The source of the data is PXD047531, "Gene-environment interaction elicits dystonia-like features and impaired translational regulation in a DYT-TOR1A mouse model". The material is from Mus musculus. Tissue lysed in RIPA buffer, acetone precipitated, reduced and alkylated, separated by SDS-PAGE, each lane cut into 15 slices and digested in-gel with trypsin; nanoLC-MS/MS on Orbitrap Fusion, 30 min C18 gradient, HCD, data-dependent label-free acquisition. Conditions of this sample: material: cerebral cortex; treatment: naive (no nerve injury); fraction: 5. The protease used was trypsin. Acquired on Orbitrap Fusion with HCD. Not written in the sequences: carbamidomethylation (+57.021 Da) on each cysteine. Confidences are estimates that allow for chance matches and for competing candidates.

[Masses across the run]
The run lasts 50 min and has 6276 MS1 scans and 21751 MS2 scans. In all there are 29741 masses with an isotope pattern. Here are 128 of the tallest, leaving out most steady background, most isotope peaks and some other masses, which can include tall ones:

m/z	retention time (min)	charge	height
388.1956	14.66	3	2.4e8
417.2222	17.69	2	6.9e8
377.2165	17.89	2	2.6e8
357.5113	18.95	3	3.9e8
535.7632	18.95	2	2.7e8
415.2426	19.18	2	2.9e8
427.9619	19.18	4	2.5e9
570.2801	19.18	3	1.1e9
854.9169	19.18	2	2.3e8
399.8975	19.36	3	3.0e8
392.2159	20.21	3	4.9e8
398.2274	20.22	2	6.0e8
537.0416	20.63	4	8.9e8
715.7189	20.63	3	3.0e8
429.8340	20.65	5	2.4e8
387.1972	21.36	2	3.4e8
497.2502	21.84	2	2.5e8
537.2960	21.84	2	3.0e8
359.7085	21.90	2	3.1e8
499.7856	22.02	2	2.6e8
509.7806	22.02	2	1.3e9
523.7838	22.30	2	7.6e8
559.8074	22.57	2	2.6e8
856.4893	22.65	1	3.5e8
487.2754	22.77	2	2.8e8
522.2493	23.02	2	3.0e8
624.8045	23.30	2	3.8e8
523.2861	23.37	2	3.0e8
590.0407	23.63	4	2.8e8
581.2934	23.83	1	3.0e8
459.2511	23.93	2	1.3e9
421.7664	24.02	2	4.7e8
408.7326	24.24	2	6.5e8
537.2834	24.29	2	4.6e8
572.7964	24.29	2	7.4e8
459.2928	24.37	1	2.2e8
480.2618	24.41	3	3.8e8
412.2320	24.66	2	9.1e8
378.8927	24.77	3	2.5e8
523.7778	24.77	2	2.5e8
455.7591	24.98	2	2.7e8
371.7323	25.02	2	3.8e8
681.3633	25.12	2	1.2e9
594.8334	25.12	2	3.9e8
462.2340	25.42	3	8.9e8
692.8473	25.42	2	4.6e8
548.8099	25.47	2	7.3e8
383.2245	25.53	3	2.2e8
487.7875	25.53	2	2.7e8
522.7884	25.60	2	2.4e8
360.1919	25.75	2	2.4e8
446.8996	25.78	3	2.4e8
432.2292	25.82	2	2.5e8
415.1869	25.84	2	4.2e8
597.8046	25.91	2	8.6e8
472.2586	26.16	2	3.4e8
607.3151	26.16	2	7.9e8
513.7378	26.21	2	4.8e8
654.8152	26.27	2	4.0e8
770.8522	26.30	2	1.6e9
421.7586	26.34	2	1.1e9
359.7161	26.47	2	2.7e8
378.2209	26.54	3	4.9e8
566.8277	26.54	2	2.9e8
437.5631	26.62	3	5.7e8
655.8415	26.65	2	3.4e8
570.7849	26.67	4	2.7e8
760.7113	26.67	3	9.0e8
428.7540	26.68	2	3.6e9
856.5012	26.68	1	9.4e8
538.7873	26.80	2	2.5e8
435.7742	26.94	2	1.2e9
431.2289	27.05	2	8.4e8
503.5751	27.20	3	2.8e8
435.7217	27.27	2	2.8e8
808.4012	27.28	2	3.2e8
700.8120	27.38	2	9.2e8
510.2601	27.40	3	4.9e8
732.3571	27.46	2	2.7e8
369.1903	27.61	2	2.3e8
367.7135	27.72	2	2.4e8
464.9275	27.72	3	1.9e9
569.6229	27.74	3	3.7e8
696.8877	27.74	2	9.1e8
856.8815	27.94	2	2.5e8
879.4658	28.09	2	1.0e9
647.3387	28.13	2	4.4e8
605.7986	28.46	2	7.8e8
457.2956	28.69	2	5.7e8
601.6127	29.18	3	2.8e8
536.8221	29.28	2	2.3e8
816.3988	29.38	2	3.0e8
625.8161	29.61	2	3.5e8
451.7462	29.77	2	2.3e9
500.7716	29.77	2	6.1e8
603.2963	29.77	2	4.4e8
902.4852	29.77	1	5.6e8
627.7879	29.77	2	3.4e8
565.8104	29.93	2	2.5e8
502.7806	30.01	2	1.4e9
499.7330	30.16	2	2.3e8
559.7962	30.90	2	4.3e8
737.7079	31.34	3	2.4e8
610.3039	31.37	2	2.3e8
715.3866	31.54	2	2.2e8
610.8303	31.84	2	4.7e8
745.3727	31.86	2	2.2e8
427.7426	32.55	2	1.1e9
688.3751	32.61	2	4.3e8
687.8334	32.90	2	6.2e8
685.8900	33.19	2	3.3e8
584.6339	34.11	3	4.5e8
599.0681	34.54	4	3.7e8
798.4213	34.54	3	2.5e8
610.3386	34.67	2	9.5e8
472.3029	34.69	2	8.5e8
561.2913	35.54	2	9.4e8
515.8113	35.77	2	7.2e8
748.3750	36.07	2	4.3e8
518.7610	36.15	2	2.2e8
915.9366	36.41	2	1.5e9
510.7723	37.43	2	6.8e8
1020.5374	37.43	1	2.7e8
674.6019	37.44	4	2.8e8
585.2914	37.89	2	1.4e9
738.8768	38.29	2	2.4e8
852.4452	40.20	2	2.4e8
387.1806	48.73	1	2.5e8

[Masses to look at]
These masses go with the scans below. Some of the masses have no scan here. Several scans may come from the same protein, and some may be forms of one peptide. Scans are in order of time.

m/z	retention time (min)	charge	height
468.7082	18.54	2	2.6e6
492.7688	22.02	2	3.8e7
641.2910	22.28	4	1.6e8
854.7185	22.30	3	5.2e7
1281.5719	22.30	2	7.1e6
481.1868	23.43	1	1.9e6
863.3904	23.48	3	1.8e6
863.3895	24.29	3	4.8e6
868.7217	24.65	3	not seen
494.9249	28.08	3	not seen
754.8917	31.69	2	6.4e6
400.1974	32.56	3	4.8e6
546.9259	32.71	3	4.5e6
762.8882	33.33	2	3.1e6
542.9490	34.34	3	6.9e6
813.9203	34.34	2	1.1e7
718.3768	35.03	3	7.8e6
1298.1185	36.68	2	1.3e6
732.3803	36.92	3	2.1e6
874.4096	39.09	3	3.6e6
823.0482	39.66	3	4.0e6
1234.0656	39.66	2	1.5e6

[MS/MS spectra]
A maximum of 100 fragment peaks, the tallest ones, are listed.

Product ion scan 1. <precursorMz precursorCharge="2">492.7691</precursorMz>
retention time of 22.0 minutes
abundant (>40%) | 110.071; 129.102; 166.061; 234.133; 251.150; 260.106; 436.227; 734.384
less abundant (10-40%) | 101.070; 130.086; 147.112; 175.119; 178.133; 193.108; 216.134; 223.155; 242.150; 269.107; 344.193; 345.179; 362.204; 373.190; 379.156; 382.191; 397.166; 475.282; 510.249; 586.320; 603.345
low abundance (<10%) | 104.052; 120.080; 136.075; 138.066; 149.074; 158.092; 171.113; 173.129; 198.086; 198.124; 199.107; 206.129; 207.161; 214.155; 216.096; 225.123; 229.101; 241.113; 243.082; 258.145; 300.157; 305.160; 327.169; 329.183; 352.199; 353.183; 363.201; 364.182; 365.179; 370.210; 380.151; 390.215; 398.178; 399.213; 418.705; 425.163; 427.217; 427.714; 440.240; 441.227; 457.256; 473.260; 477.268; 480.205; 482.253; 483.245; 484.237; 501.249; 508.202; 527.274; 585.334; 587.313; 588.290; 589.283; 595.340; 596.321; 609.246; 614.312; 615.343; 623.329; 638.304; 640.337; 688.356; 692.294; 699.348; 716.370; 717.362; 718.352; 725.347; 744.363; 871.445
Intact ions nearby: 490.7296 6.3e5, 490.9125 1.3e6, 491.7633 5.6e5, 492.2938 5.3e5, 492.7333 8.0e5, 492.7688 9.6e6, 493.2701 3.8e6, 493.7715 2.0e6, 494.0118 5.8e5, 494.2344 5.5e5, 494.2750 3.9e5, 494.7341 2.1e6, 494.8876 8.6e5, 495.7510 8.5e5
Fragment assignments: {"imm. Q": 101.070, "imm. M": 104.052, "imm. H": 110.071, "y1-H2O": 129.102, "y1-NH3": 130.086, "y1": 147.112, "internal-QS-H2O": 198.086, "internal-QL-CO": 214.155, "internal-QS": 216.096, "y2-H2O": 216.134, "a2": 223.155, "internal-HM-CO": 241.113, "internal-QL": 242.150, "b2": 251.150, "internal-MQ": 260.106, "internal-HM": 269.107, "internal-LQS": 329.183, "y3-H2O": 344.193, "y3-NH3": 345.179, "y3": 362.204, "b3-H2O": 364.182, "internal-QLQ": 370.210, "internal-MQL": 373.190, "b3": 382.191, "internal-HMQ": 397.166, "y7-H2O 2+": 427.217, "y7-NH3 2+": 427.714, "y7 2+": 436.227, "y4": 475.282, "a4": 482.253, "internal-MQLQ": 501.249, "b4": 510.249, "y5-H2O": 585.334, "y5-NH3": 586.320, "a5": 595.340, "y5": 603.345, "b5": 623.329, "y6-H2O": 716.370, "y6-NH3": 717.362, "y6": 734.384, "y7": 871.445}
First choice: LHMQLQSK (0.99)
Protein: Beta-soluble NSF attachment protein (Napb, P28663)

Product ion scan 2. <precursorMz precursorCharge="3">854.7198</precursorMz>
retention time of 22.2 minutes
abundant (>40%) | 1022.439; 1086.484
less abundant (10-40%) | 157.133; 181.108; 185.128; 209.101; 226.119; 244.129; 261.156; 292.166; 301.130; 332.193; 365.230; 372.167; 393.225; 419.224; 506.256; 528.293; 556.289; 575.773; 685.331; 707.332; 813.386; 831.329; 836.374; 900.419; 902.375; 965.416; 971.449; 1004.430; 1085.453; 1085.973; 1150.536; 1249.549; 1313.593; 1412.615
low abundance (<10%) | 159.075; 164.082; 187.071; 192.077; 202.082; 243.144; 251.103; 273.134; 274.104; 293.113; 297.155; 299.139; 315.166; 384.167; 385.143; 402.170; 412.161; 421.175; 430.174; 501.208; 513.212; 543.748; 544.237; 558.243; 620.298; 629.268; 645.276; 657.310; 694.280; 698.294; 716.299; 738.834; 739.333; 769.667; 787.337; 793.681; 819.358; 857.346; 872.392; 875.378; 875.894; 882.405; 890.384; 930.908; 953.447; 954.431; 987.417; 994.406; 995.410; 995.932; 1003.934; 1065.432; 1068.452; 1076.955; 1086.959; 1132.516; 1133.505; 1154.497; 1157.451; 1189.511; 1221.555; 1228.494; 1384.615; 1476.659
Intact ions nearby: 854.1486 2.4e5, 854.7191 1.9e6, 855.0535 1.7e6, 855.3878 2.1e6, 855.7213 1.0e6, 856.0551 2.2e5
Fragment assignments: {"a2": 157.133, "internal-SA": 159.075, "internal-AH-CO": 181.108, "b2": 185.128, "internal-AD": 187.071, "internal-SN": 202.082, "internal-AH": 209.101, "y2-H2O": 243.144, "y2-NH3": 244.129, "y2": 261.156, "internal-HY-CO": 273.134, "internal-SAD": 274.104, "internal-YK": 292.166, "internal-YE": 293.113, "internal-HY": 301.130, "y3-NH3": 315.166, "y3": 332.193, "a4": 365.230, "internal-AHY": 372.167, "b4": 393.225, "internal-HYE-H2O": 412.161, "y4": 419.224, "internal-HYE": 430.174, "internal-AHYE": 501.208, "y5": 506.256, "a5": 528.293, "b10 2+": 543.748, "b5": 556.289, "y11 2+": 575.773, "y6": 620.298, "b6": 685.331, "b12-NH3 2+": 698.294, "y7": 707.332, "y13 2+": 738.834, "y13 2+ isotope": 739.333, "y20 3+": 769.667, "y14-H2O 2+": 787.337, "b7": 813.386, "y8": 836.374, "y16 2+": 875.378, "b8-H2O": 882.405, "b8": 900.419, "y17-NH3 2+": 930.908, "b9-H2O": 953.447, "b9-NH3": 954.431, "y9": 965.416, "b9": 971.449, "y18-NH3 2+": 995.410, "y18 2+": 1003.934, "y10-H2O": 1004.430, "y10": 1022.439, "y19-NH3 2+": 1076.955, "y19 2+": 1085.453, "b10": 1086.484, "y11-H2O": 1132.516, "y11-NH3": 1133.505, "y11": 1150.536, "y21 2+": 1189.511, "a11": 1221.555, "b11": 1249.549, "y12": 1313.593, "a12": 1384.615, "b12": 1412.615, "y13": 1476.659}
First choice: AIAHYEQSADYYKGEESNSSANK (0.99)
Protein: Beta-soluble NSF attachment protein (Napb, P28663) (or a close relative)

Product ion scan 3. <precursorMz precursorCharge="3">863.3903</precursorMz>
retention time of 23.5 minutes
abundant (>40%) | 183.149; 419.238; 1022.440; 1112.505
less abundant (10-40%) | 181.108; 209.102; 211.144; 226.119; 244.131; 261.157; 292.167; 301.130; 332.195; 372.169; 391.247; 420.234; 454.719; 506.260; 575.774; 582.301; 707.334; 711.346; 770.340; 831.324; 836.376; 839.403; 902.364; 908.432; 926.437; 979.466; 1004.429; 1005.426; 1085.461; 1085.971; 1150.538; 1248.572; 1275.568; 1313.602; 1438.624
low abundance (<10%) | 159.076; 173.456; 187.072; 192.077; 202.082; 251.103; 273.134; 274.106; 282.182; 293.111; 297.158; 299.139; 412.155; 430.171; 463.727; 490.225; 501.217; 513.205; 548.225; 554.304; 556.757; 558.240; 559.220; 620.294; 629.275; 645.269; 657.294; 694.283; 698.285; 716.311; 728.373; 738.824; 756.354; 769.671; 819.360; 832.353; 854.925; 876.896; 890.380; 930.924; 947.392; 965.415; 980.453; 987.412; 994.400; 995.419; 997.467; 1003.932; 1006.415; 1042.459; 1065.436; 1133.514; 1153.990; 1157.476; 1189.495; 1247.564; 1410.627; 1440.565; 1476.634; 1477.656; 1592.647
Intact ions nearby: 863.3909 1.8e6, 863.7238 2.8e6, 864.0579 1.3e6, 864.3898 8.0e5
Against scan 2, the neutral mass is about 26.01 Da heavier. Shared peaks include that scan's y11, y11 2+, y12, y13, y13 2+, y18 2+, y20 3+ and y21 2+. Moved by the same mass: that scan's b2 to 211.144, b4 to 419.238, b5 to 582.301, b6 to 711.346, b7 to 839.403.
Fragment assignments: {"internal-SA": 159.076, "internal-AH-CO": 181.108, "a2": 183.149, "internal-AD": 187.072, "internal-SN": 202.082, "internal-AH": 209.102, "b2": 211.144, "y2-NH3": 244.131, "y2": 261.157, "internal-HY-CO": 273.134, "internal-SAD": 274.106, "b3": 282.182, "internal-YK": 292.167, "internal-YE": 293.111, "internal-HY": 301.130, "y3": 332.195, "internal-AHY": 372.169, "a4": 391.247, "b4": 419.238, "internal-HYE": 430.171, "b8-H2O 2+": 454.719, "b8 2+": 463.727, "y5": 506.260, "b10 2+": 556.757, "y11 2+": 575.774, "b5": 582.301, "y6": 620.294, "b11-H2O 2+": 629.275, "y12 2+": 657.294, "y7": 707.334, "b6": 711.346, "y13 2+": 738.824, "y20 3+": 769.671, "y8-NH3": 819.360, "y8": 836.376, "b7": 839.403, "b15 2+": 876.896, "b8-H2O": 908.432, "b8": 926.437, "y9-H2O": 947.392, "y9": 965.415, "b9-H2O": 979.466, "b9-NH3": 980.453, "y18-NH3 2+": 995.419, "b9": 997.467, "y18 2+": 1003.932, "y10-H2O": 1004.429, "y10-NH3": 1005.426, "y10": 1022.440, "b19 2+": 1085.461, "b19 2+ isotope": 1085.971, "b10": 1112.505, "y11-NH3": 1133.514, "y11": 1150.538, "y20 2+": 1153.990, "y21 2+": 1189.495, "a11": 1247.564, "a11 isotope": 1248.572, "b11": 1275.568, "y12": 1313.602, "a12": 1410.627, "b12": 1438.624, "y13": 1476.634}
First choice: (+26.02)-AIAHYEQSADYYKGEESNSSANK (0.80); or none of these (0.20)
Protein: Beta-soluble NSF attachment protein (Napb, P28663) (or a close relative), if the peptide is right

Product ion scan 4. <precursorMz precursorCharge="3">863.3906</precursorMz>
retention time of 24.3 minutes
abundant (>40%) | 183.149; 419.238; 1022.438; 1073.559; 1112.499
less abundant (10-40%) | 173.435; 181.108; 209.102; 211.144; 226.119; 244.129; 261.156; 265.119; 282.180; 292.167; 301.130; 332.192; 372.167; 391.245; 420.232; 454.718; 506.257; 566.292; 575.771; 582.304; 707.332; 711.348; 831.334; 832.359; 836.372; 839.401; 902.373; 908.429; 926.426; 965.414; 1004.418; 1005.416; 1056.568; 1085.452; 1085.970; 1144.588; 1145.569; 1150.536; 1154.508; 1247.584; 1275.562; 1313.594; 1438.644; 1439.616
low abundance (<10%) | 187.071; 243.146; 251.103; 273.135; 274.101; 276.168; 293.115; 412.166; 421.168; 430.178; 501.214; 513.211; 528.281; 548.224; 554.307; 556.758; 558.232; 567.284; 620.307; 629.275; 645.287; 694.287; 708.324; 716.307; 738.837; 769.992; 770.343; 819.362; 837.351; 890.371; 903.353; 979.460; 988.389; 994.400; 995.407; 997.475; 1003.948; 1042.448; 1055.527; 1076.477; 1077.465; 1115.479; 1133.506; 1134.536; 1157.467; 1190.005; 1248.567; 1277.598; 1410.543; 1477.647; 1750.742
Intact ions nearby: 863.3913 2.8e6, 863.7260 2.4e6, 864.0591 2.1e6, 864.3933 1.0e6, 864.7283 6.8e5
Relative to scan 2, the neutral mass is about 26.01 Da heavier. Recurring here: scan 2's y8, y9, y10, y11, y11 2+, y12, y13 2+ and y18 2+. Shifted by that mass: scan 2's b2 to 211.144, b4 to 419.238, b5 to 582.304, b6 to 711.348, b7 to 839.401.
Fragment assignments: {"internal-AH-CO": 181.108, "a2": 183.149, "internal-AD": 187.071, "internal-AH": 209.102, "b2": 211.144, "y2-H2O": 243.146, "y2-NH3": 244.129, "y2": 261.156, "internal-YE-CO": 265.119, "internal-HY-CO": 273.135, "internal-SAD": 274.101, "b3": 282.180, "internal-YK": 292.167, "internal-YE": 293.115, "internal-HY": 301.130, "y3": 332.192, "internal-AHY": 372.167, "a4": 391.245, "b4": 419.238, "b8-H2O 2+": 454.718, "y5": 506.257, "a5": 554.307, "b10 2+": 556.758, "internal-HYEQ": 558.232, "y11 2+": 575.771, "b5": 582.304, "y6": 620.307, "b11-H2O 2+": 629.275, "y7": 707.332, "b6": 711.348, "y13 2+": 738.837, "y8-NH3": 819.362, "y8": 836.372, "b7": 839.401, "b8-H2O": 908.429, "b8": 926.426, "y9": 965.414, "b9-H2O": 979.460, "y18-NH3 2+": 995.407, "b9": 997.475, "y18 2+": 1003.948, "y10-H2O": 1004.418, "y10-NH3": 1005.416, "y10": 1022.438, "b19-H2O 2+": 1076.477, "b19 2+": 1085.452, "b10": 1112.499, "y11-NH3": 1133.506, "y11": 1150.536, "b11": 1275.562, "y12": 1313.594, "b12": 1438.644}
First choice: (+26.02)-AIAHYEQSADYYKGEESNSSANK (0.75); or none of these (0.25)
Protein: Beta-soluble NSF attachment protein (Napb, P28663) (or a close relative), if the peptide is right

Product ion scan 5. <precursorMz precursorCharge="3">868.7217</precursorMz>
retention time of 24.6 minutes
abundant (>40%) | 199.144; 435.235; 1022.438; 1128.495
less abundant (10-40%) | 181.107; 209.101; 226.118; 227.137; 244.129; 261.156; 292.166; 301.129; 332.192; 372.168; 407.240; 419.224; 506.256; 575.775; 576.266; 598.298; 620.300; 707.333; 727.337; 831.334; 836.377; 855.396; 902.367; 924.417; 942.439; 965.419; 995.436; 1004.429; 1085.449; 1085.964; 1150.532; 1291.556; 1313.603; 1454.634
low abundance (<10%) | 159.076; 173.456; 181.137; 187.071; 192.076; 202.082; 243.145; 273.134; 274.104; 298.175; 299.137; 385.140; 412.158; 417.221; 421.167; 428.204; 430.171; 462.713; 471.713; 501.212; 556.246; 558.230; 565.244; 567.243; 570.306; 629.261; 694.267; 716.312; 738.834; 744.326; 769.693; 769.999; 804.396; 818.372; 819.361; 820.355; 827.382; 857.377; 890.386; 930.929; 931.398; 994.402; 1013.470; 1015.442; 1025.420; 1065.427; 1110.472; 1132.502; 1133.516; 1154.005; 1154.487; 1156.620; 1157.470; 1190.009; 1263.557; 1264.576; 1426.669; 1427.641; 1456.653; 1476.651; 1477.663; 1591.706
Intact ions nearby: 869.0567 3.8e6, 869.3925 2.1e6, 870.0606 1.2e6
Compared with scan 2, this peptide measures about 42.01 Da heavier. The peaks in common include that scan's y9, y10, y11, y11 2+, y12, y13, y13 2+ and y19 2+. Shifted by that mass: scan 2's b2 to 227.137, b4 to 435.235, b5 to 598.298, b6 to 727.337, b7 to 855.396.
Fragment assignments: {"internal-SA": 159.076, "internal-AH-CO": 181.107, "internal-AD": 187.071, "a2": 199.144, "internal-SN": 202.082, "internal-AH": 209.101, "b2": 227.137, "y2-H2O": 243.145, "y2-NH3": 244.129, "y2": 261.156, "internal-HY-CO": 273.134, "internal-SAD": 274.104, "internal-YK": 292.166, "b3": 298.175, "internal-HY": 301.129, "y3": 332.192, "internal-AHY": 372.168, "a4": 407.240, "internal-HYE-H2O": 412.158, "b4-H2O": 417.221, "y4": 419.224, "b7 2+": 428.204, "internal-HYE": 430.171, "b4": 435.235, "b8-H2O 2+": 462.713, "b8 2+": 471.713, "internal-AHYE": 501.212, "y5": 506.256, "b10-NH3 2+": 556.246, "internal-HYEQ": 558.230, "a5": 570.306, "y11 2+": 575.775, "b5": 598.298, "y6": 620.300, "y7": 707.333, "b6": 727.337, "y13 2+": 738.834, "y8-H2O": 818.372, "y8-NH3": 819.361, "y8": 836.377, "b7": 855.396, "b8-H2O": 924.417, "b8": 942.439, "y9": 965.419, "y10-H2O": 1004.429, "b9": 1013.470, "y10": 1022.438, "y19 2+": 1085.449, "b10-H2O": 1110.472, "b10": 1128.495, "y11-NH3": 1133.516, "y11": 1150.532, "y20 2+": 1154.005, "a11": 1263.557, "b11": 1291.556, "y12": 1313.603, "b12": 1454.634, "y13": 1476.651, "y13 isotope": 1477.663, "y14": 1591.706}
First choice: (+42.01)-AIAHYEQSADYYKGEESNSSANK (0.80); or none of these (0.20)
Protein: Beta-soluble NSF attachment protein (Napb, P28663) (or a close relative), if the peptide is right

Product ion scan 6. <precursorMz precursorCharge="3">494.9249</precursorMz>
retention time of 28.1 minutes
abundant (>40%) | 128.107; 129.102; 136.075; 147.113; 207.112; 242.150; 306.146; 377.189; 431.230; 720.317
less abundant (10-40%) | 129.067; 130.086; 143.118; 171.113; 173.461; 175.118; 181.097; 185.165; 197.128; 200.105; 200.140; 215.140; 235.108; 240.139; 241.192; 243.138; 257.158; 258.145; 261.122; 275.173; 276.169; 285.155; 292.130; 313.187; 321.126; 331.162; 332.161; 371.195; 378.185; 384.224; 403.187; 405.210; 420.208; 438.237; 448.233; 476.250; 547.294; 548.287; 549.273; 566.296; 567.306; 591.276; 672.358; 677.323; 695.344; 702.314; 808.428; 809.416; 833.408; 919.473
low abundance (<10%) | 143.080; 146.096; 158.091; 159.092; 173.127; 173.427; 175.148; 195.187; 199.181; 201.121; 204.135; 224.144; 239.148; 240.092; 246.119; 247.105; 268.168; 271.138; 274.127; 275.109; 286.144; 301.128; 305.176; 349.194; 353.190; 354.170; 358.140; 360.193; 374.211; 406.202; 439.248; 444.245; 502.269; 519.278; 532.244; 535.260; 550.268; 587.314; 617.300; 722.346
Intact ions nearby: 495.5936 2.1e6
Fragment assignments: {"y1-H2O": 129.102, "y1-NH3": 130.086, "imm. Y": 136.075, "a2": 143.118, "y1": 147.113, "b2": 171.113, "b3-H2O": 224.144, "b3": 242.150, "y2-NH3": 258.145, "y2": 275.173, "internal-AAY": 306.146, "internal-AQL": 313.187, "internal-QLE": 371.195, "internal-AAQL": 384.224, "b4": 405.210, "y3": 438.237, "b5": 476.250, "b6": 547.294, "y4-H2O": 548.287, "y4-NH3": 549.273, "y4": 566.296, "y5-H2O": 677.323, "y5": 695.344, "y6": 808.428}
First choice: VAAYAAQLEQYQK (0.99)
Protein: Beta-soluble NSF attachment protein (Napb, P28663)

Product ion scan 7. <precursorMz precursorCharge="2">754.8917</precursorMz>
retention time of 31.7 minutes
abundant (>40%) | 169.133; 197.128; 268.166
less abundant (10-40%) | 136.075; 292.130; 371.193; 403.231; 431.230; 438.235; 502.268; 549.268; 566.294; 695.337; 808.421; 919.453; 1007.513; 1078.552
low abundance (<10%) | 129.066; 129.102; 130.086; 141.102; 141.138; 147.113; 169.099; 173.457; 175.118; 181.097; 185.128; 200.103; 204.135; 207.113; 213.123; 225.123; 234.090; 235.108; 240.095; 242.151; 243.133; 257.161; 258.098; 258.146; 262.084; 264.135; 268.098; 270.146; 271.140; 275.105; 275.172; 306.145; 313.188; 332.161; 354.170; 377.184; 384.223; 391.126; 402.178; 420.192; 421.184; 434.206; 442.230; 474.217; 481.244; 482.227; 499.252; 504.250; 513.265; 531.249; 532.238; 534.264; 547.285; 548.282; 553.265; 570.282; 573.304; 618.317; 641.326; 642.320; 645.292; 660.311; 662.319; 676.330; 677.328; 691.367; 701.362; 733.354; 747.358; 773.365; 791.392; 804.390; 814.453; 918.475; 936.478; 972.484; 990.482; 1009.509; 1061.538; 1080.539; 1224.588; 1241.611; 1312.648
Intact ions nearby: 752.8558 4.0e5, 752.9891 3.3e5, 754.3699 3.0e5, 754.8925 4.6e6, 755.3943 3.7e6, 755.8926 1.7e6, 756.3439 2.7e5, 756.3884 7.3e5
Against scan 6, the neutral mass is about 26.02 Da heavier. The peaks in common include scan 6's y1, y2, y3, y4, y5 and y6. Shifted by that mass: that scan's b2 to 197.128, b3 to 268.166, b4 to 431.230, b5 to 502.268, b6 to 573.304.
Fragment assignments: {"y1-H2O": 129.102, "y1-NH3": 130.086, "imm. Y": 136.075, "y1": 147.113, "a2": 169.133, "b2": 197.128, "internal-AQ": 200.103, "internal-AY-CO": 207.113, "internal-LE-H2O": 225.123, "internal-AY": 235.108, "internal-QL": 242.151, "internal-LE": 243.133, "y2-H2O": 257.161, "y2-NH3": 258.146, "internal-QY-CO": 264.135, "b3": 268.166, "internal-AAQ": 271.140, "y2": 275.172, "internal-QY": 292.130, "internal-AAY": 306.145, "internal-AQL": 313.188, "internal-QLE": 371.193, "internal-AAYA": 377.184, "internal-AAQL": 384.223, "a4": 403.231, "b4": 431.230, "internal-YAAQ": 434.206, "y3": 438.235, "internal-AQLE": 442.230, "internal-QLEQ": 499.252, "b5": 502.268, "y4-H2O": 548.282, "y4-NH3": 549.268, "y4": 566.294, "b6": 573.304, "y5-H2O": 677.328, "y5": 695.337, "b7": 701.362, "y6-NH3": 791.392, "y6": 808.421, "b8": 814.453, "y7-H2O": 918.475, "y7-NH3": 919.453, "y7": 936.478, "y8-NH3": 990.482, "y8": 1007.513, "y9-NH3": 1061.538, "y9": 1078.552, "y10-NH3": 1224.588, "y10": 1241.611, "y11": 1312.648}
First choice: (+26.02)-VAAYAAQLEQYQK (0.90)
Protein: Beta-soluble NSF attachment protein (Napb, P28663)

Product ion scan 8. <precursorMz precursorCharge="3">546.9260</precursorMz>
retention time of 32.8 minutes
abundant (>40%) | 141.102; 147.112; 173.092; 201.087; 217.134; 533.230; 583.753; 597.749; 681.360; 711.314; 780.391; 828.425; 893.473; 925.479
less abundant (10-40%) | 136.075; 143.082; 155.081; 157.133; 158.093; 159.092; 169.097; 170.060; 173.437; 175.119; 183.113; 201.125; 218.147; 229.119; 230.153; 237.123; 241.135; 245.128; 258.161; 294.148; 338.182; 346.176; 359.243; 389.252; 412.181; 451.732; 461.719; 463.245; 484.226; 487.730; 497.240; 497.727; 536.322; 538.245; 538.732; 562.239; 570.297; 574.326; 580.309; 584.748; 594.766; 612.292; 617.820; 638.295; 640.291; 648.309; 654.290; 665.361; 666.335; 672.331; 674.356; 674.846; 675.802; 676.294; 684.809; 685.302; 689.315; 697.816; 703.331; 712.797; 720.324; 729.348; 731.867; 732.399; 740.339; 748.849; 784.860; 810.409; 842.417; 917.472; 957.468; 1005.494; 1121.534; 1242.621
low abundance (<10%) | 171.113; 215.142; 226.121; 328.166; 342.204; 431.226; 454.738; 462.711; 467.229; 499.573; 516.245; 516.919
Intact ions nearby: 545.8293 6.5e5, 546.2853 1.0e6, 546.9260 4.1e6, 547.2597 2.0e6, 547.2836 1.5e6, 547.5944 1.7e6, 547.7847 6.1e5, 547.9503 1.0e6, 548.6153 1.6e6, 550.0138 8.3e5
Fragment assignments: {"b2": 143.082, "y1": 147.112, "y2-NH3": 201.125, "y2": 218.147, "y8-NH3 2+": 461.719, "b9 2+": 533.230, "y5": 574.326, "b10 2+": 597.749, "y10 2+": 612.292, "b11 2+": 654.290, "b12 2+": 711.314, "y12-NH3 2+": 740.339, "y12 2+": 748.849}
First choice: AALCHFIVDELNAK with a calcium ion in place of two protons (+37.947 Da); the site is not settled (0.90)
Protein: Beta-soluble NSF attachment protein (Napb, P28663)

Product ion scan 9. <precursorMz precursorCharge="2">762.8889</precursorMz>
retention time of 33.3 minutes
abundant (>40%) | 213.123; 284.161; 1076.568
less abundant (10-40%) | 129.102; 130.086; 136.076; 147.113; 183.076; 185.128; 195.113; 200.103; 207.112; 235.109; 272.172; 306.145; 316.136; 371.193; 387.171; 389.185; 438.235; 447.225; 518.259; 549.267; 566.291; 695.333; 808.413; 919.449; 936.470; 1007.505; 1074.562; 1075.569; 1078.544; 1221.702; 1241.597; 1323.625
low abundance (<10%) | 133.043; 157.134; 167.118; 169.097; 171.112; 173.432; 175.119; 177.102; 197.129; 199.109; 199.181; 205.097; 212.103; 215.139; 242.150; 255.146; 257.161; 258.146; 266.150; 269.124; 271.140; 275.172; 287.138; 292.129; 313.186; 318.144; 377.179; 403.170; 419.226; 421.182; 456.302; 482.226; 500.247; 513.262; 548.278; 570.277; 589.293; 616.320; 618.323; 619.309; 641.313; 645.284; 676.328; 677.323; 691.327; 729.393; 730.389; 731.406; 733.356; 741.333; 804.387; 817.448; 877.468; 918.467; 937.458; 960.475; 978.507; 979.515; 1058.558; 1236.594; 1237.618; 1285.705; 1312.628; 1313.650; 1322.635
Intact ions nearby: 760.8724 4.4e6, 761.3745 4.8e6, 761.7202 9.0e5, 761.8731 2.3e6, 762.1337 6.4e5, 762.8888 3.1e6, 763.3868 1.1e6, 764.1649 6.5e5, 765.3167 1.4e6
Compared with scan 6, this peptide measures about 42.01 Da heavier. Shared peaks include that scan's y1, y2, y3, y4, y5 and y6. Shifted by that mass: scan 6's b2 to 213.123, b3 to 284.161, b4 to 447.225, b5 to 518.259, b6 to 589.293.
Fragment assignments: {"y1-H2O": 129.102, "y1-NH3": 130.086, "imm. Y": 136.076, "y1": 147.113, "a2": 185.128, "b2-H2O": 195.113, "internal-AQ": 200.103, "b2": 213.123, "internal-QL": 242.150, "y2-H2O": 257.161, "y2-NH3": 258.146, "b3-H2O": 266.150, "internal-AAQ": 271.140, "y2": 275.172, "b3": 284.161, "internal-QY": 292.129, "internal-AAY": 306.145, "internal-AQL": 313.186, "internal-QLE": 371.193, "internal-AAYA": 377.179, "a4": 419.226, "y3": 438.235, "b4": 447.225, "b5-H2O": 500.247, "b5": 518.259, "y4-H2O": 548.278, "y4-NH3": 549.267, "y4": 566.291, "b6": 589.293, "y5-H2O": 677.323, "y5": 695.333, "y6": 808.413, "y7-H2O": 918.467, "y7-NH3": 919.449, "y7": 936.470, "y8": 1007.505, "y9": 1078.544, "y10": 1241.597, "y11": 1312.628}
First choice: (+42.01)-VAAYAAQLEQYQK (0.85); or none of these (0.15)
Protein: Beta-soluble NSF attachment protein (Napb, P28663)

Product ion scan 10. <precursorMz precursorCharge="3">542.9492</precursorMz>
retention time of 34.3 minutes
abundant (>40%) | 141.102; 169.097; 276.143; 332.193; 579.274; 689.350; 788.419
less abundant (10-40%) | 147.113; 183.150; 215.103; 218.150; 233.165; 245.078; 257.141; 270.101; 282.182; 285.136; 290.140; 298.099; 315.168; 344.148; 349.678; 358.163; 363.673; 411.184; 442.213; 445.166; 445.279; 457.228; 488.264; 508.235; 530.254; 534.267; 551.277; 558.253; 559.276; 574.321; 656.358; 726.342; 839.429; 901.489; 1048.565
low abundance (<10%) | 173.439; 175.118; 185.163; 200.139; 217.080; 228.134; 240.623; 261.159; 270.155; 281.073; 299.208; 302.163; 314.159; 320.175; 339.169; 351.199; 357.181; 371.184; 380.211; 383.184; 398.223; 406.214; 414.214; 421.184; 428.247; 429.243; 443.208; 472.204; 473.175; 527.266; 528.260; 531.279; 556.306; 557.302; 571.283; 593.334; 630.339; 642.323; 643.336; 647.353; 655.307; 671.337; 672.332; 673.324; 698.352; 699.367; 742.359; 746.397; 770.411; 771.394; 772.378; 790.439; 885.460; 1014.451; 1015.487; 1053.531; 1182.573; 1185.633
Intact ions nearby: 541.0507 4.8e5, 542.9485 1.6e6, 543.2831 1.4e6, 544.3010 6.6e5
Against scan 8, the neutral mass is about 11.93 Da lighter. The peaks in common include scan 8's y1, y2 and y5. Moved by the same mass, divided by the ion's charge: that scan's b9 2+ to 527.266.
Fragment assignments: {"a2": 141.102, "y1": 147.113, "b2": 169.097, "y2-H2O": 200.139, "internal-VD": 215.103, "internal-DE-CO": 217.080, "y2": 218.150, "internal-LN": 228.134, "internal-FI-CO": 233.165, "internal-DE": 245.078, "internal-HF-CO": 257.141, "internal-FI": 261.159, "internal-CH-CO": 270.101, "b3": 282.182, "internal-HF": 285.136, "b5 2+": 290.140, "internal-CH": 298.099, "y3-NH3": 315.168, "y3": 332.193, "internal-ELN-H2O": 339.169, "internal-VDE": 344.148, "internal-ELN": 357.181, "internal-DEL": 358.163, "b6 2+": 363.673, "internal-HFI": 398.223, "internal-LCH": 411.184, "y4-NH3": 428.247, "b4": 442.213, "internal-CHF": 445.166, "y4": 445.279, "internal-IVDE": 457.228, "internal-DELN": 472.204, "b9 2+": 527.266, "a5": 551.277, "y5-H2O": 556.306, "y5-NH3": 557.302, "internal-LCHF": 558.253, "y5": 574.321, "b5": 579.274, "y6-H2O": 671.337, "y6-NH3": 672.332, "y11 2+": 673.324, "y6": 689.350, "b6": 726.342, "y7-H2O": 770.411, "y7-NH3": 771.394, "y7": 788.419, "b7": 839.429, "y8": 901.489, "y9": 1048.565, "b9": 1053.531, "b10": 1182.573, "y10": 1185.633}
First choice: (+26.02)-AALCHFIVDELNAK (0.85); or none of these (0.15)
Protein: Beta-soluble NSF attachment protein (Napb, P28663)

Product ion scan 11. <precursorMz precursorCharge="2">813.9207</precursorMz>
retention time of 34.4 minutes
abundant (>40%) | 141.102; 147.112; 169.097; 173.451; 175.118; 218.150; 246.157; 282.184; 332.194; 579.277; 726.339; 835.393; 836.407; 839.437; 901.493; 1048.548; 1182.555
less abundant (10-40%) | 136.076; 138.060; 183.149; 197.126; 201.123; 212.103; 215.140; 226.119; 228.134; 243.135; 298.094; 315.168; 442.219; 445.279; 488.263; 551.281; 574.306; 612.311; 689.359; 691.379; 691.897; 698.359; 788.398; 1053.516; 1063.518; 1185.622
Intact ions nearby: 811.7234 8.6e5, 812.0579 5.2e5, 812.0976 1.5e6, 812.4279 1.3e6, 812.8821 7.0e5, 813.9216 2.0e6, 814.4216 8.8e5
The same neutral mass as scan 10, at another charge and at about the same time. The peaks in common include scan 10's y1, y2, y3, y4, y6, y8, y9 and y10.
Fragment assignments: {"a2": 141.102, "y1": 147.112, "b2": 169.097, "y2-NH3": 201.123, "internal-EL-CO": 215.140, "y2": 218.150, "internal-LN": 228.134, "internal-EL": 243.135, "b3": 282.184, "y3-NH3": 315.168, "y3": 332.194, "b4": 442.219, "y4": 445.279, "a5": 551.281, "b5": 579.277, "y6": 689.359, "b6": 726.339, "b7": 839.437, "y8": 901.493, "y9": 1048.548, "b9": 1053.516, "b10": 1182.555, "y10": 1185.622}
First choice: (+26.02)-AALCHFIVDELNAK (0.90)
Protein: Beta-soluble NSF attachment protein (Napb, P28663)

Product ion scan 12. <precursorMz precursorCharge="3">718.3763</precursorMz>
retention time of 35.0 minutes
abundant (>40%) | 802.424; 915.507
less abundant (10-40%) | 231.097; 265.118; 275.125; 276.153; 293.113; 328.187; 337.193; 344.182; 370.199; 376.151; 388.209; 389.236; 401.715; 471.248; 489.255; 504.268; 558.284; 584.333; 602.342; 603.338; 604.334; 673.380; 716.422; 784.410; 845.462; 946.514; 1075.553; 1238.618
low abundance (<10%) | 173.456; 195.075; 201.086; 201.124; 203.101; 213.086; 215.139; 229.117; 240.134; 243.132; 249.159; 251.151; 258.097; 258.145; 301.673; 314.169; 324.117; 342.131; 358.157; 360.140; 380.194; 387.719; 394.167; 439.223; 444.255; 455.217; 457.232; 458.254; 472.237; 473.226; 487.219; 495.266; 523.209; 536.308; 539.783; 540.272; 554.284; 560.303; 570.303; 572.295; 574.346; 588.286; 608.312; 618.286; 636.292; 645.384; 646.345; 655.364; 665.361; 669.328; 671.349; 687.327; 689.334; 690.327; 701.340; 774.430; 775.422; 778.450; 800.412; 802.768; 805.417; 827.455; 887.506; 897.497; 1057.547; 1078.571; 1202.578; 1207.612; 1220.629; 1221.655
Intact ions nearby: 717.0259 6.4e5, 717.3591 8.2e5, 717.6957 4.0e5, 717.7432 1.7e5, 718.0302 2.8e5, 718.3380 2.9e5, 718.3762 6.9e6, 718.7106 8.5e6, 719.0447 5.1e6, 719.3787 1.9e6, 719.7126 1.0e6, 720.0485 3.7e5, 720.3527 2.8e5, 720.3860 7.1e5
Fragment assignments: {"internal-AE": 201.086, "internal-DI-CO": 201.124, "internal-ET-CO": 203.101, "internal-ET-H2O": 213.086, "internal-IT": 215.139, "internal-DI": 229.117, "internal-ET": 231.097, "internal-EI": 243.132, "internal-HI": 251.151, "y2-H2O": 258.145, "internal-YE-CO": 265.118, "b2": 275.125, "y2": 276.153, "internal-YE": 293.113, "b5 2+": 301.673, "internal-IAE": 314.169, "b6-H2O 2+": 328.187, "b6 2+": 337.193, "internal-ETE-H2O": 342.131, "internal-TEL": 344.182, "internal-ETE": 360.140, "b3-H2O": 370.199, "b3": 388.209, "y3": 389.236, "b7 2+": 401.715, "internal-ELVD": 457.232, "b8 2+": 458.254, "b4-H2O": 471.248, "internal-ETEL": 473.226, "b4": 489.255, "y4": 504.268, "b9 2+": 539.783, "a5": 574.346, "b5-H2O": 584.333, "b5": 602.342, "y5": 603.338, "a6": 645.384, "b6-H2O": 655.364, "b6": 673.380, "y6": 716.422, "a7": 774.430, "b7-H2O": 784.410, "b7": 802.424, "y7-H2O": 827.455, "y7": 845.462, "a8": 887.506, "b8-H2O": 897.497, "b8": 915.507, "y8": 946.514, "y9-H2O": 1057.547, "y9": 1075.553, "b9": 1078.571, "b10": 1207.612, "y10": 1238.618}
First choice: HHITIAEIYETELVDIEK (0.99)
Protein: Beta-soluble NSF attachment protein (Napb, P28663)

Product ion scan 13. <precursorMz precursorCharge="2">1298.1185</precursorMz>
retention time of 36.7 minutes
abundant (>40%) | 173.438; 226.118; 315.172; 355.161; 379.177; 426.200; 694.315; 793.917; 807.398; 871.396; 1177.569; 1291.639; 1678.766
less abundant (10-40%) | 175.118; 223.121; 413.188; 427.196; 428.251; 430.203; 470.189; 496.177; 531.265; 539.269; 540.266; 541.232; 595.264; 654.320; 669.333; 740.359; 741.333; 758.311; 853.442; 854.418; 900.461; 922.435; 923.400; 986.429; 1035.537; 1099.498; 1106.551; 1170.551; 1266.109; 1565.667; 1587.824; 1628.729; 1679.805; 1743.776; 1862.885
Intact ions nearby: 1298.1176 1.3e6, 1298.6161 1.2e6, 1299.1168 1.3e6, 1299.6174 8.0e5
Fragment assignments: {"y1": 175.118, "b3": 315.172, "internal-PQE": 355.161, "y3": 379.177, "internal-PQEA": 426.200, "y4-CH4SO": 430.203, "internal-DPQE": 470.189, "b6": 669.333, "y6-CH4SO": 694.315, "b7": 740.359, "y6": 758.311, "y7-CH4SO": 807.398, "b8": 853.442, "b16-NH3 2+": 854.418, "y7": 871.396, "y8": 986.429, "y9": 1099.498, "y10-CH4SO": 1106.551, "y10": 1170.551, "precursor-CH4SO 2+": 1266.109, "y14": 1628.729}
First choice: KADPQEAINCLNAAIDIYTDM(+15.99)GR (0.99)
Protein: Beta-soluble NSF attachment protein (Napb, P28663)

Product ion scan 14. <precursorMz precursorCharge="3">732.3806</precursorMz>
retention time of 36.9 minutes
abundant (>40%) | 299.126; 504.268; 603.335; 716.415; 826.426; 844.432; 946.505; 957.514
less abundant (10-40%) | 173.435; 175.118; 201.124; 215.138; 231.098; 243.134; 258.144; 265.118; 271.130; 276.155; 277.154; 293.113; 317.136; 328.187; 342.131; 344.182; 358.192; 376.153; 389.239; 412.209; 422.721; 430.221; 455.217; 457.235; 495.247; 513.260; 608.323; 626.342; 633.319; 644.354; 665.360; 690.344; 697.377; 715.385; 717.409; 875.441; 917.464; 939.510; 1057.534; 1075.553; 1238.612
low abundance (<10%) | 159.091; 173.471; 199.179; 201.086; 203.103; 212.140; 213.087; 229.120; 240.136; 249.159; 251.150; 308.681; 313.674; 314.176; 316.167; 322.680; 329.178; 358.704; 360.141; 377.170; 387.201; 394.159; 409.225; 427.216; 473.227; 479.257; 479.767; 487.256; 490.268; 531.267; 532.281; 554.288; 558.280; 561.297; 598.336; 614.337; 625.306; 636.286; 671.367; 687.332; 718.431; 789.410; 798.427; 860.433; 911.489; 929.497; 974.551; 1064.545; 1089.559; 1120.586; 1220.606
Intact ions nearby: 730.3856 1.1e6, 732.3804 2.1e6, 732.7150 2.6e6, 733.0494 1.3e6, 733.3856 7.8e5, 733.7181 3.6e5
Against scan 12, this peptide measures about 42.01 Da heavier. Shared peaks include that scan's y2, y3, y4, y5, y6, y8, y9 and y10. Moved by the same mass, divided by the ion's charge: that scan's b2 to 317.136, b3 to 430.221, b4 to 531.267, b5 to 644.354, b5 2+ to 322.680.
Fragment assignments: {"internal-AE": 201.086, "internal-DI-CO": 201.124, "internal-ET-CO": 203.103, "internal-ET-H2O": 213.087, "internal-IT": 215.138, "internal-DI": 229.120, "internal-ET": 231.098, "internal-EI": 243.134, "internal-IY-CO": 249.159, "internal-HI": 251.150, "y2-H2O": 258.144, "internal-YE-CO": 265.118, "y2": 276.155, "internal-IY": 277.154, "internal-YE": 293.113, "b2-H2O": 299.126, "b5-H2O 2+": 313.674, "b2": 317.136, "b5 2+": 322.680, "internal-LVD": 328.187, "internal-ETE-H2O": 342.131, "internal-TEL": 344.182, "b6 2+": 358.192, "internal-ETE": 360.141, "internal-YET-H2O": 376.153, "y3": 389.239, "internal-YET": 394.159, "b3-H2O": 412.209, "b7 2+": 422.721, "b3": 430.221, "internal-ETEL": 473.227, "b8 2+": 479.257, "y4": 504.268, "b4-H2O": 513.260, "b4": 531.267, "y5": 603.335, "b10 2+": 625.306, "b5-H2O": 626.342, "b5": 644.354, "b6-H2O": 697.377, "b6": 715.385, "y6": 716.415, "b7-H2O": 826.426, "b7": 844.432, "y8-NH3": 929.497, "b8-H2O": 939.510, "y8": 946.505, "b8": 957.514, "y9-H2O": 1057.534, "y9": 1075.553, "b9": 1120.586, "y10-H2O": 1220.606, "y10": 1238.612}
First choice: (+42.01)-HHITIAEIYETELVDIEK (0.85); or none of these (0.15)
Protein: Beta-soluble NSF attachment protein (Napb, P28663)

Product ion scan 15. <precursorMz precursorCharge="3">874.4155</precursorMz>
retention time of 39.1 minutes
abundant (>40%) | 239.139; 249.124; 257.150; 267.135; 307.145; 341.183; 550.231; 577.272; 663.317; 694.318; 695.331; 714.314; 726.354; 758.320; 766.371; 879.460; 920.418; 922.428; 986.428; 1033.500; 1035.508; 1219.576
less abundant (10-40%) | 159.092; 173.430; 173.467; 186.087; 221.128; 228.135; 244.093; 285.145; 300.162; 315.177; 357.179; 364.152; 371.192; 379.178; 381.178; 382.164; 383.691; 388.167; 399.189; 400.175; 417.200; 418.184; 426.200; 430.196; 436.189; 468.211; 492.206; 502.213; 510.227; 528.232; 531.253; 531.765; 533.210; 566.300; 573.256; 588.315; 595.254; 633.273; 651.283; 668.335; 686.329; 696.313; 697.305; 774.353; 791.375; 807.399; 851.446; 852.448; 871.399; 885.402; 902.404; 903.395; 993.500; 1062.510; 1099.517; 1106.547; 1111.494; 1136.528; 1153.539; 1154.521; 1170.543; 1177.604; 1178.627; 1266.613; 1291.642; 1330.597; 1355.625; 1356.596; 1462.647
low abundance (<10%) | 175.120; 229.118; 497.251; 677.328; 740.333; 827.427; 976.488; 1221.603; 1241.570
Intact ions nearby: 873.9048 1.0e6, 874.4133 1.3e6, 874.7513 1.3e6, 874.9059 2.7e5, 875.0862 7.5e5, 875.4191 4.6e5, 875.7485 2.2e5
Against scan 13, this peptide measures about 26.00 Da heavier. The peaks in common include scan 13's y1, y3, y6, y7, y8, y9 and y10. Shifted by that mass: scan 13's b3 to 341.183, b6 to 695.331, b7 to 766.371, b8 to 879.460.
Fragment assignments: {"y1": 175.120, "y3-CH4SO": 315.177, "b3": 341.183, "internal-AAID": 371.192, "y3": 379.178, "b7 2+": 383.691, "internal-INC": 388.167, "internal-PQEA": 426.200, "b9 2+": 497.251, "internal-NCLN": 502.213, "y5-CH4SO": 531.253, "b5": 566.300, "b10 2+": 577.272, "y5": 595.254, "b6-H2O": 677.328, "y6-CH4SO": 694.318, "b6": 695.331, "b13 2+": 726.354, "y6": 758.320, "b7": 766.371, "y7-CH4SO": 807.399, "y7": 871.399, "b8": 879.460, "y8-CH4SO": 922.428, "b9-NH3": 976.488, "y8": 986.428, "b9": 993.500, "y9-CH4SO": 1035.508, "y9": 1099.517, "y10-CH4SO": 1106.547, "b10": 1153.539, "y10": 1170.543, "y11": 1241.570, "b11": 1266.613, "y12": 1355.625}
First choice: (+26.02)-KADPQEAINCLNAAIDIYTDM(+15.99)GR (0.90)
Protein: Beta-soluble NSF attachment protein (Napb, P28663)

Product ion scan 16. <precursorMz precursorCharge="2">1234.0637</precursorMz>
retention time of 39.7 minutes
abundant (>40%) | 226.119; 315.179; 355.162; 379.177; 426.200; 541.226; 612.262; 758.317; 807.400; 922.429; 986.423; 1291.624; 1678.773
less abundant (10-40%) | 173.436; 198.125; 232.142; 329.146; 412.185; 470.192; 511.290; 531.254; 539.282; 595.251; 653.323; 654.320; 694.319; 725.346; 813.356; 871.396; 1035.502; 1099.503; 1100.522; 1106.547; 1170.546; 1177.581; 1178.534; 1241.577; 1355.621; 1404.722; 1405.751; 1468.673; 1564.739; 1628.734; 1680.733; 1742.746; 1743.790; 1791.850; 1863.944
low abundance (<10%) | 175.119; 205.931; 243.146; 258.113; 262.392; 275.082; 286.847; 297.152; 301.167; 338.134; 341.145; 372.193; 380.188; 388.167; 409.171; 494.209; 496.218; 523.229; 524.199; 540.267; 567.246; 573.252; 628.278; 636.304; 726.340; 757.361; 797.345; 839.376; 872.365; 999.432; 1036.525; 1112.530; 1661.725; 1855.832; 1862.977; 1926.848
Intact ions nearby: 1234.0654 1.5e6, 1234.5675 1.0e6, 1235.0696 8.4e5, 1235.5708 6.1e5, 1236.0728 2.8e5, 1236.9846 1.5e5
Compared with scan 13, this peptide measures about 128.11 Da lighter. Recurring here: scan 13's y1, y3, y6, y7, y8, y9, y10 and y14. Shifted by that mass: that scan's b6 to 541.226 (b5 here), b7 to 612.262 (b6 here), b8 to 725.346 (b7 here).
Fragment assignments: {"y1": 175.119, "y2": 232.142, "y3-CH4SO": 315.179, "internal-QEA": 329.146, "internal-DPQ": 341.145, "internal-PQE": 355.162, "y3": 379.177, "internal-INC": 388.167, "b4": 412.185, "internal-PQEA": 426.200, "internal-DPQE": 470.192, "y4": 494.209, "b5-NH3": 524.199, "y5-CH4SO": 531.254, "internal-PQEAI": 539.282, "b5": 541.226, "y5": 595.251, "b6": 612.262, "internal-PQEAIN": 653.323, "y6-CH4SO": 694.319, "b7": 725.346, "y13-NH3 2+": 726.340, "y6": 758.317, "y7-CH4SO": 807.400, "b8": 839.376, "y7": 871.396, "y8-CH4SO": 922.429, "y8": 986.423, "b9": 999.432, "y9": 1099.503, "y10-CH4SO": 1106.547, "y10": 1170.546, "y11-CH4SO": 1177.581, "y11": 1241.577, "y12-CH4SO": 1291.624, "y12": 1355.621, "y14-CH4SO": 1564.739, "y14": 1628.734, "y16": 1855.832}
First choice: ADPQEAINCLNAAIDIYTDM(+15.99)GR (0.99)
Protein: Beta-soluble NSF attachment protein (Napb, P28663)

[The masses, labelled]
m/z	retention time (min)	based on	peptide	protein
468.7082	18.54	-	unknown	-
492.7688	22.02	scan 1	LHMQLQSK	Napb
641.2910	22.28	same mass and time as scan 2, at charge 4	AIAHYEQSADYYKGEESNSSANK	Napb (or a close relative)
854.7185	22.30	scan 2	AIAHYEQSADYYKGEESNSSANK	Napb (or a close relative)
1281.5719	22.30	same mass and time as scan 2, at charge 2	AIAHYEQSADYYKGEESNSSANK	Napb (or a close relative)
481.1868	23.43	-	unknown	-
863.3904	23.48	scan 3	(+26.02)-AIAHYEQSADYYKGEESNSSANK (uncertain)	Napb (or a close relative), if the peptide is right
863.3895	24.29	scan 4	(+26.02)-AIAHYEQSADYYKGEESNSSANK (uncertain)	Napb (or a close relative), if the peptide is right
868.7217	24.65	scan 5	(+42.01)-AIAHYEQSADYYKGEESNSSANK (uncertain)	Napb (or a close relative), if the peptide is right
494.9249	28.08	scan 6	VAAYAAQLEQYQK	Napb
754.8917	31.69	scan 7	(+26.02)-VAAYAAQLEQYQK	Napb
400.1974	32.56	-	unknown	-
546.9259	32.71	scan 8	AALCHFIVDELNAK and a calcium ion in place of two protons (+37.947 Da), position not fixed by the fragments	Napb
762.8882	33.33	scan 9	(+42.01)-VAAYAAQLEQYQK	Napb
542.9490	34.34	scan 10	(+26.02)-AALCHFIVDELNAK	Napb
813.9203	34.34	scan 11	(+26.02)-AALCHFIVDELNAK	Napb
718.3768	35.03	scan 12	HHITIAEIYETELVDIEK	Napb
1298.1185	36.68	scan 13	KADPQEAINCLNAAIDIYTDM(+15.99)GR	Napb
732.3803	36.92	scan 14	(+42.01)-HHITIAEIYETELVDIEK	Napb
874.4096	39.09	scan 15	(+26.02)-KADPQEAINCLNAAIDIYTDM(+15.99)GR	Napb
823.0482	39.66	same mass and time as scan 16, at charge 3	ADPQEAINCLNAAIDIYTDM(+15.99)GR	Napb
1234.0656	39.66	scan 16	ADPQEAINCLNAAIDIYTDM(+15.99)GR	Napb

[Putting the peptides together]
- Scans 1, 2, 6, 7, 8, 9, 10, 11, 12, 13, 14, 15 and 16: 7 peptides of Beta-soluble NSF attachment protein (Napb, P28663). These scans cover residues 71-78, 94-116, 123-163, 168-180 and 209-222 of its 298 residues. 1 of the peptides could also come from a close relative. Scans 3, 4 and 5 may belong here too.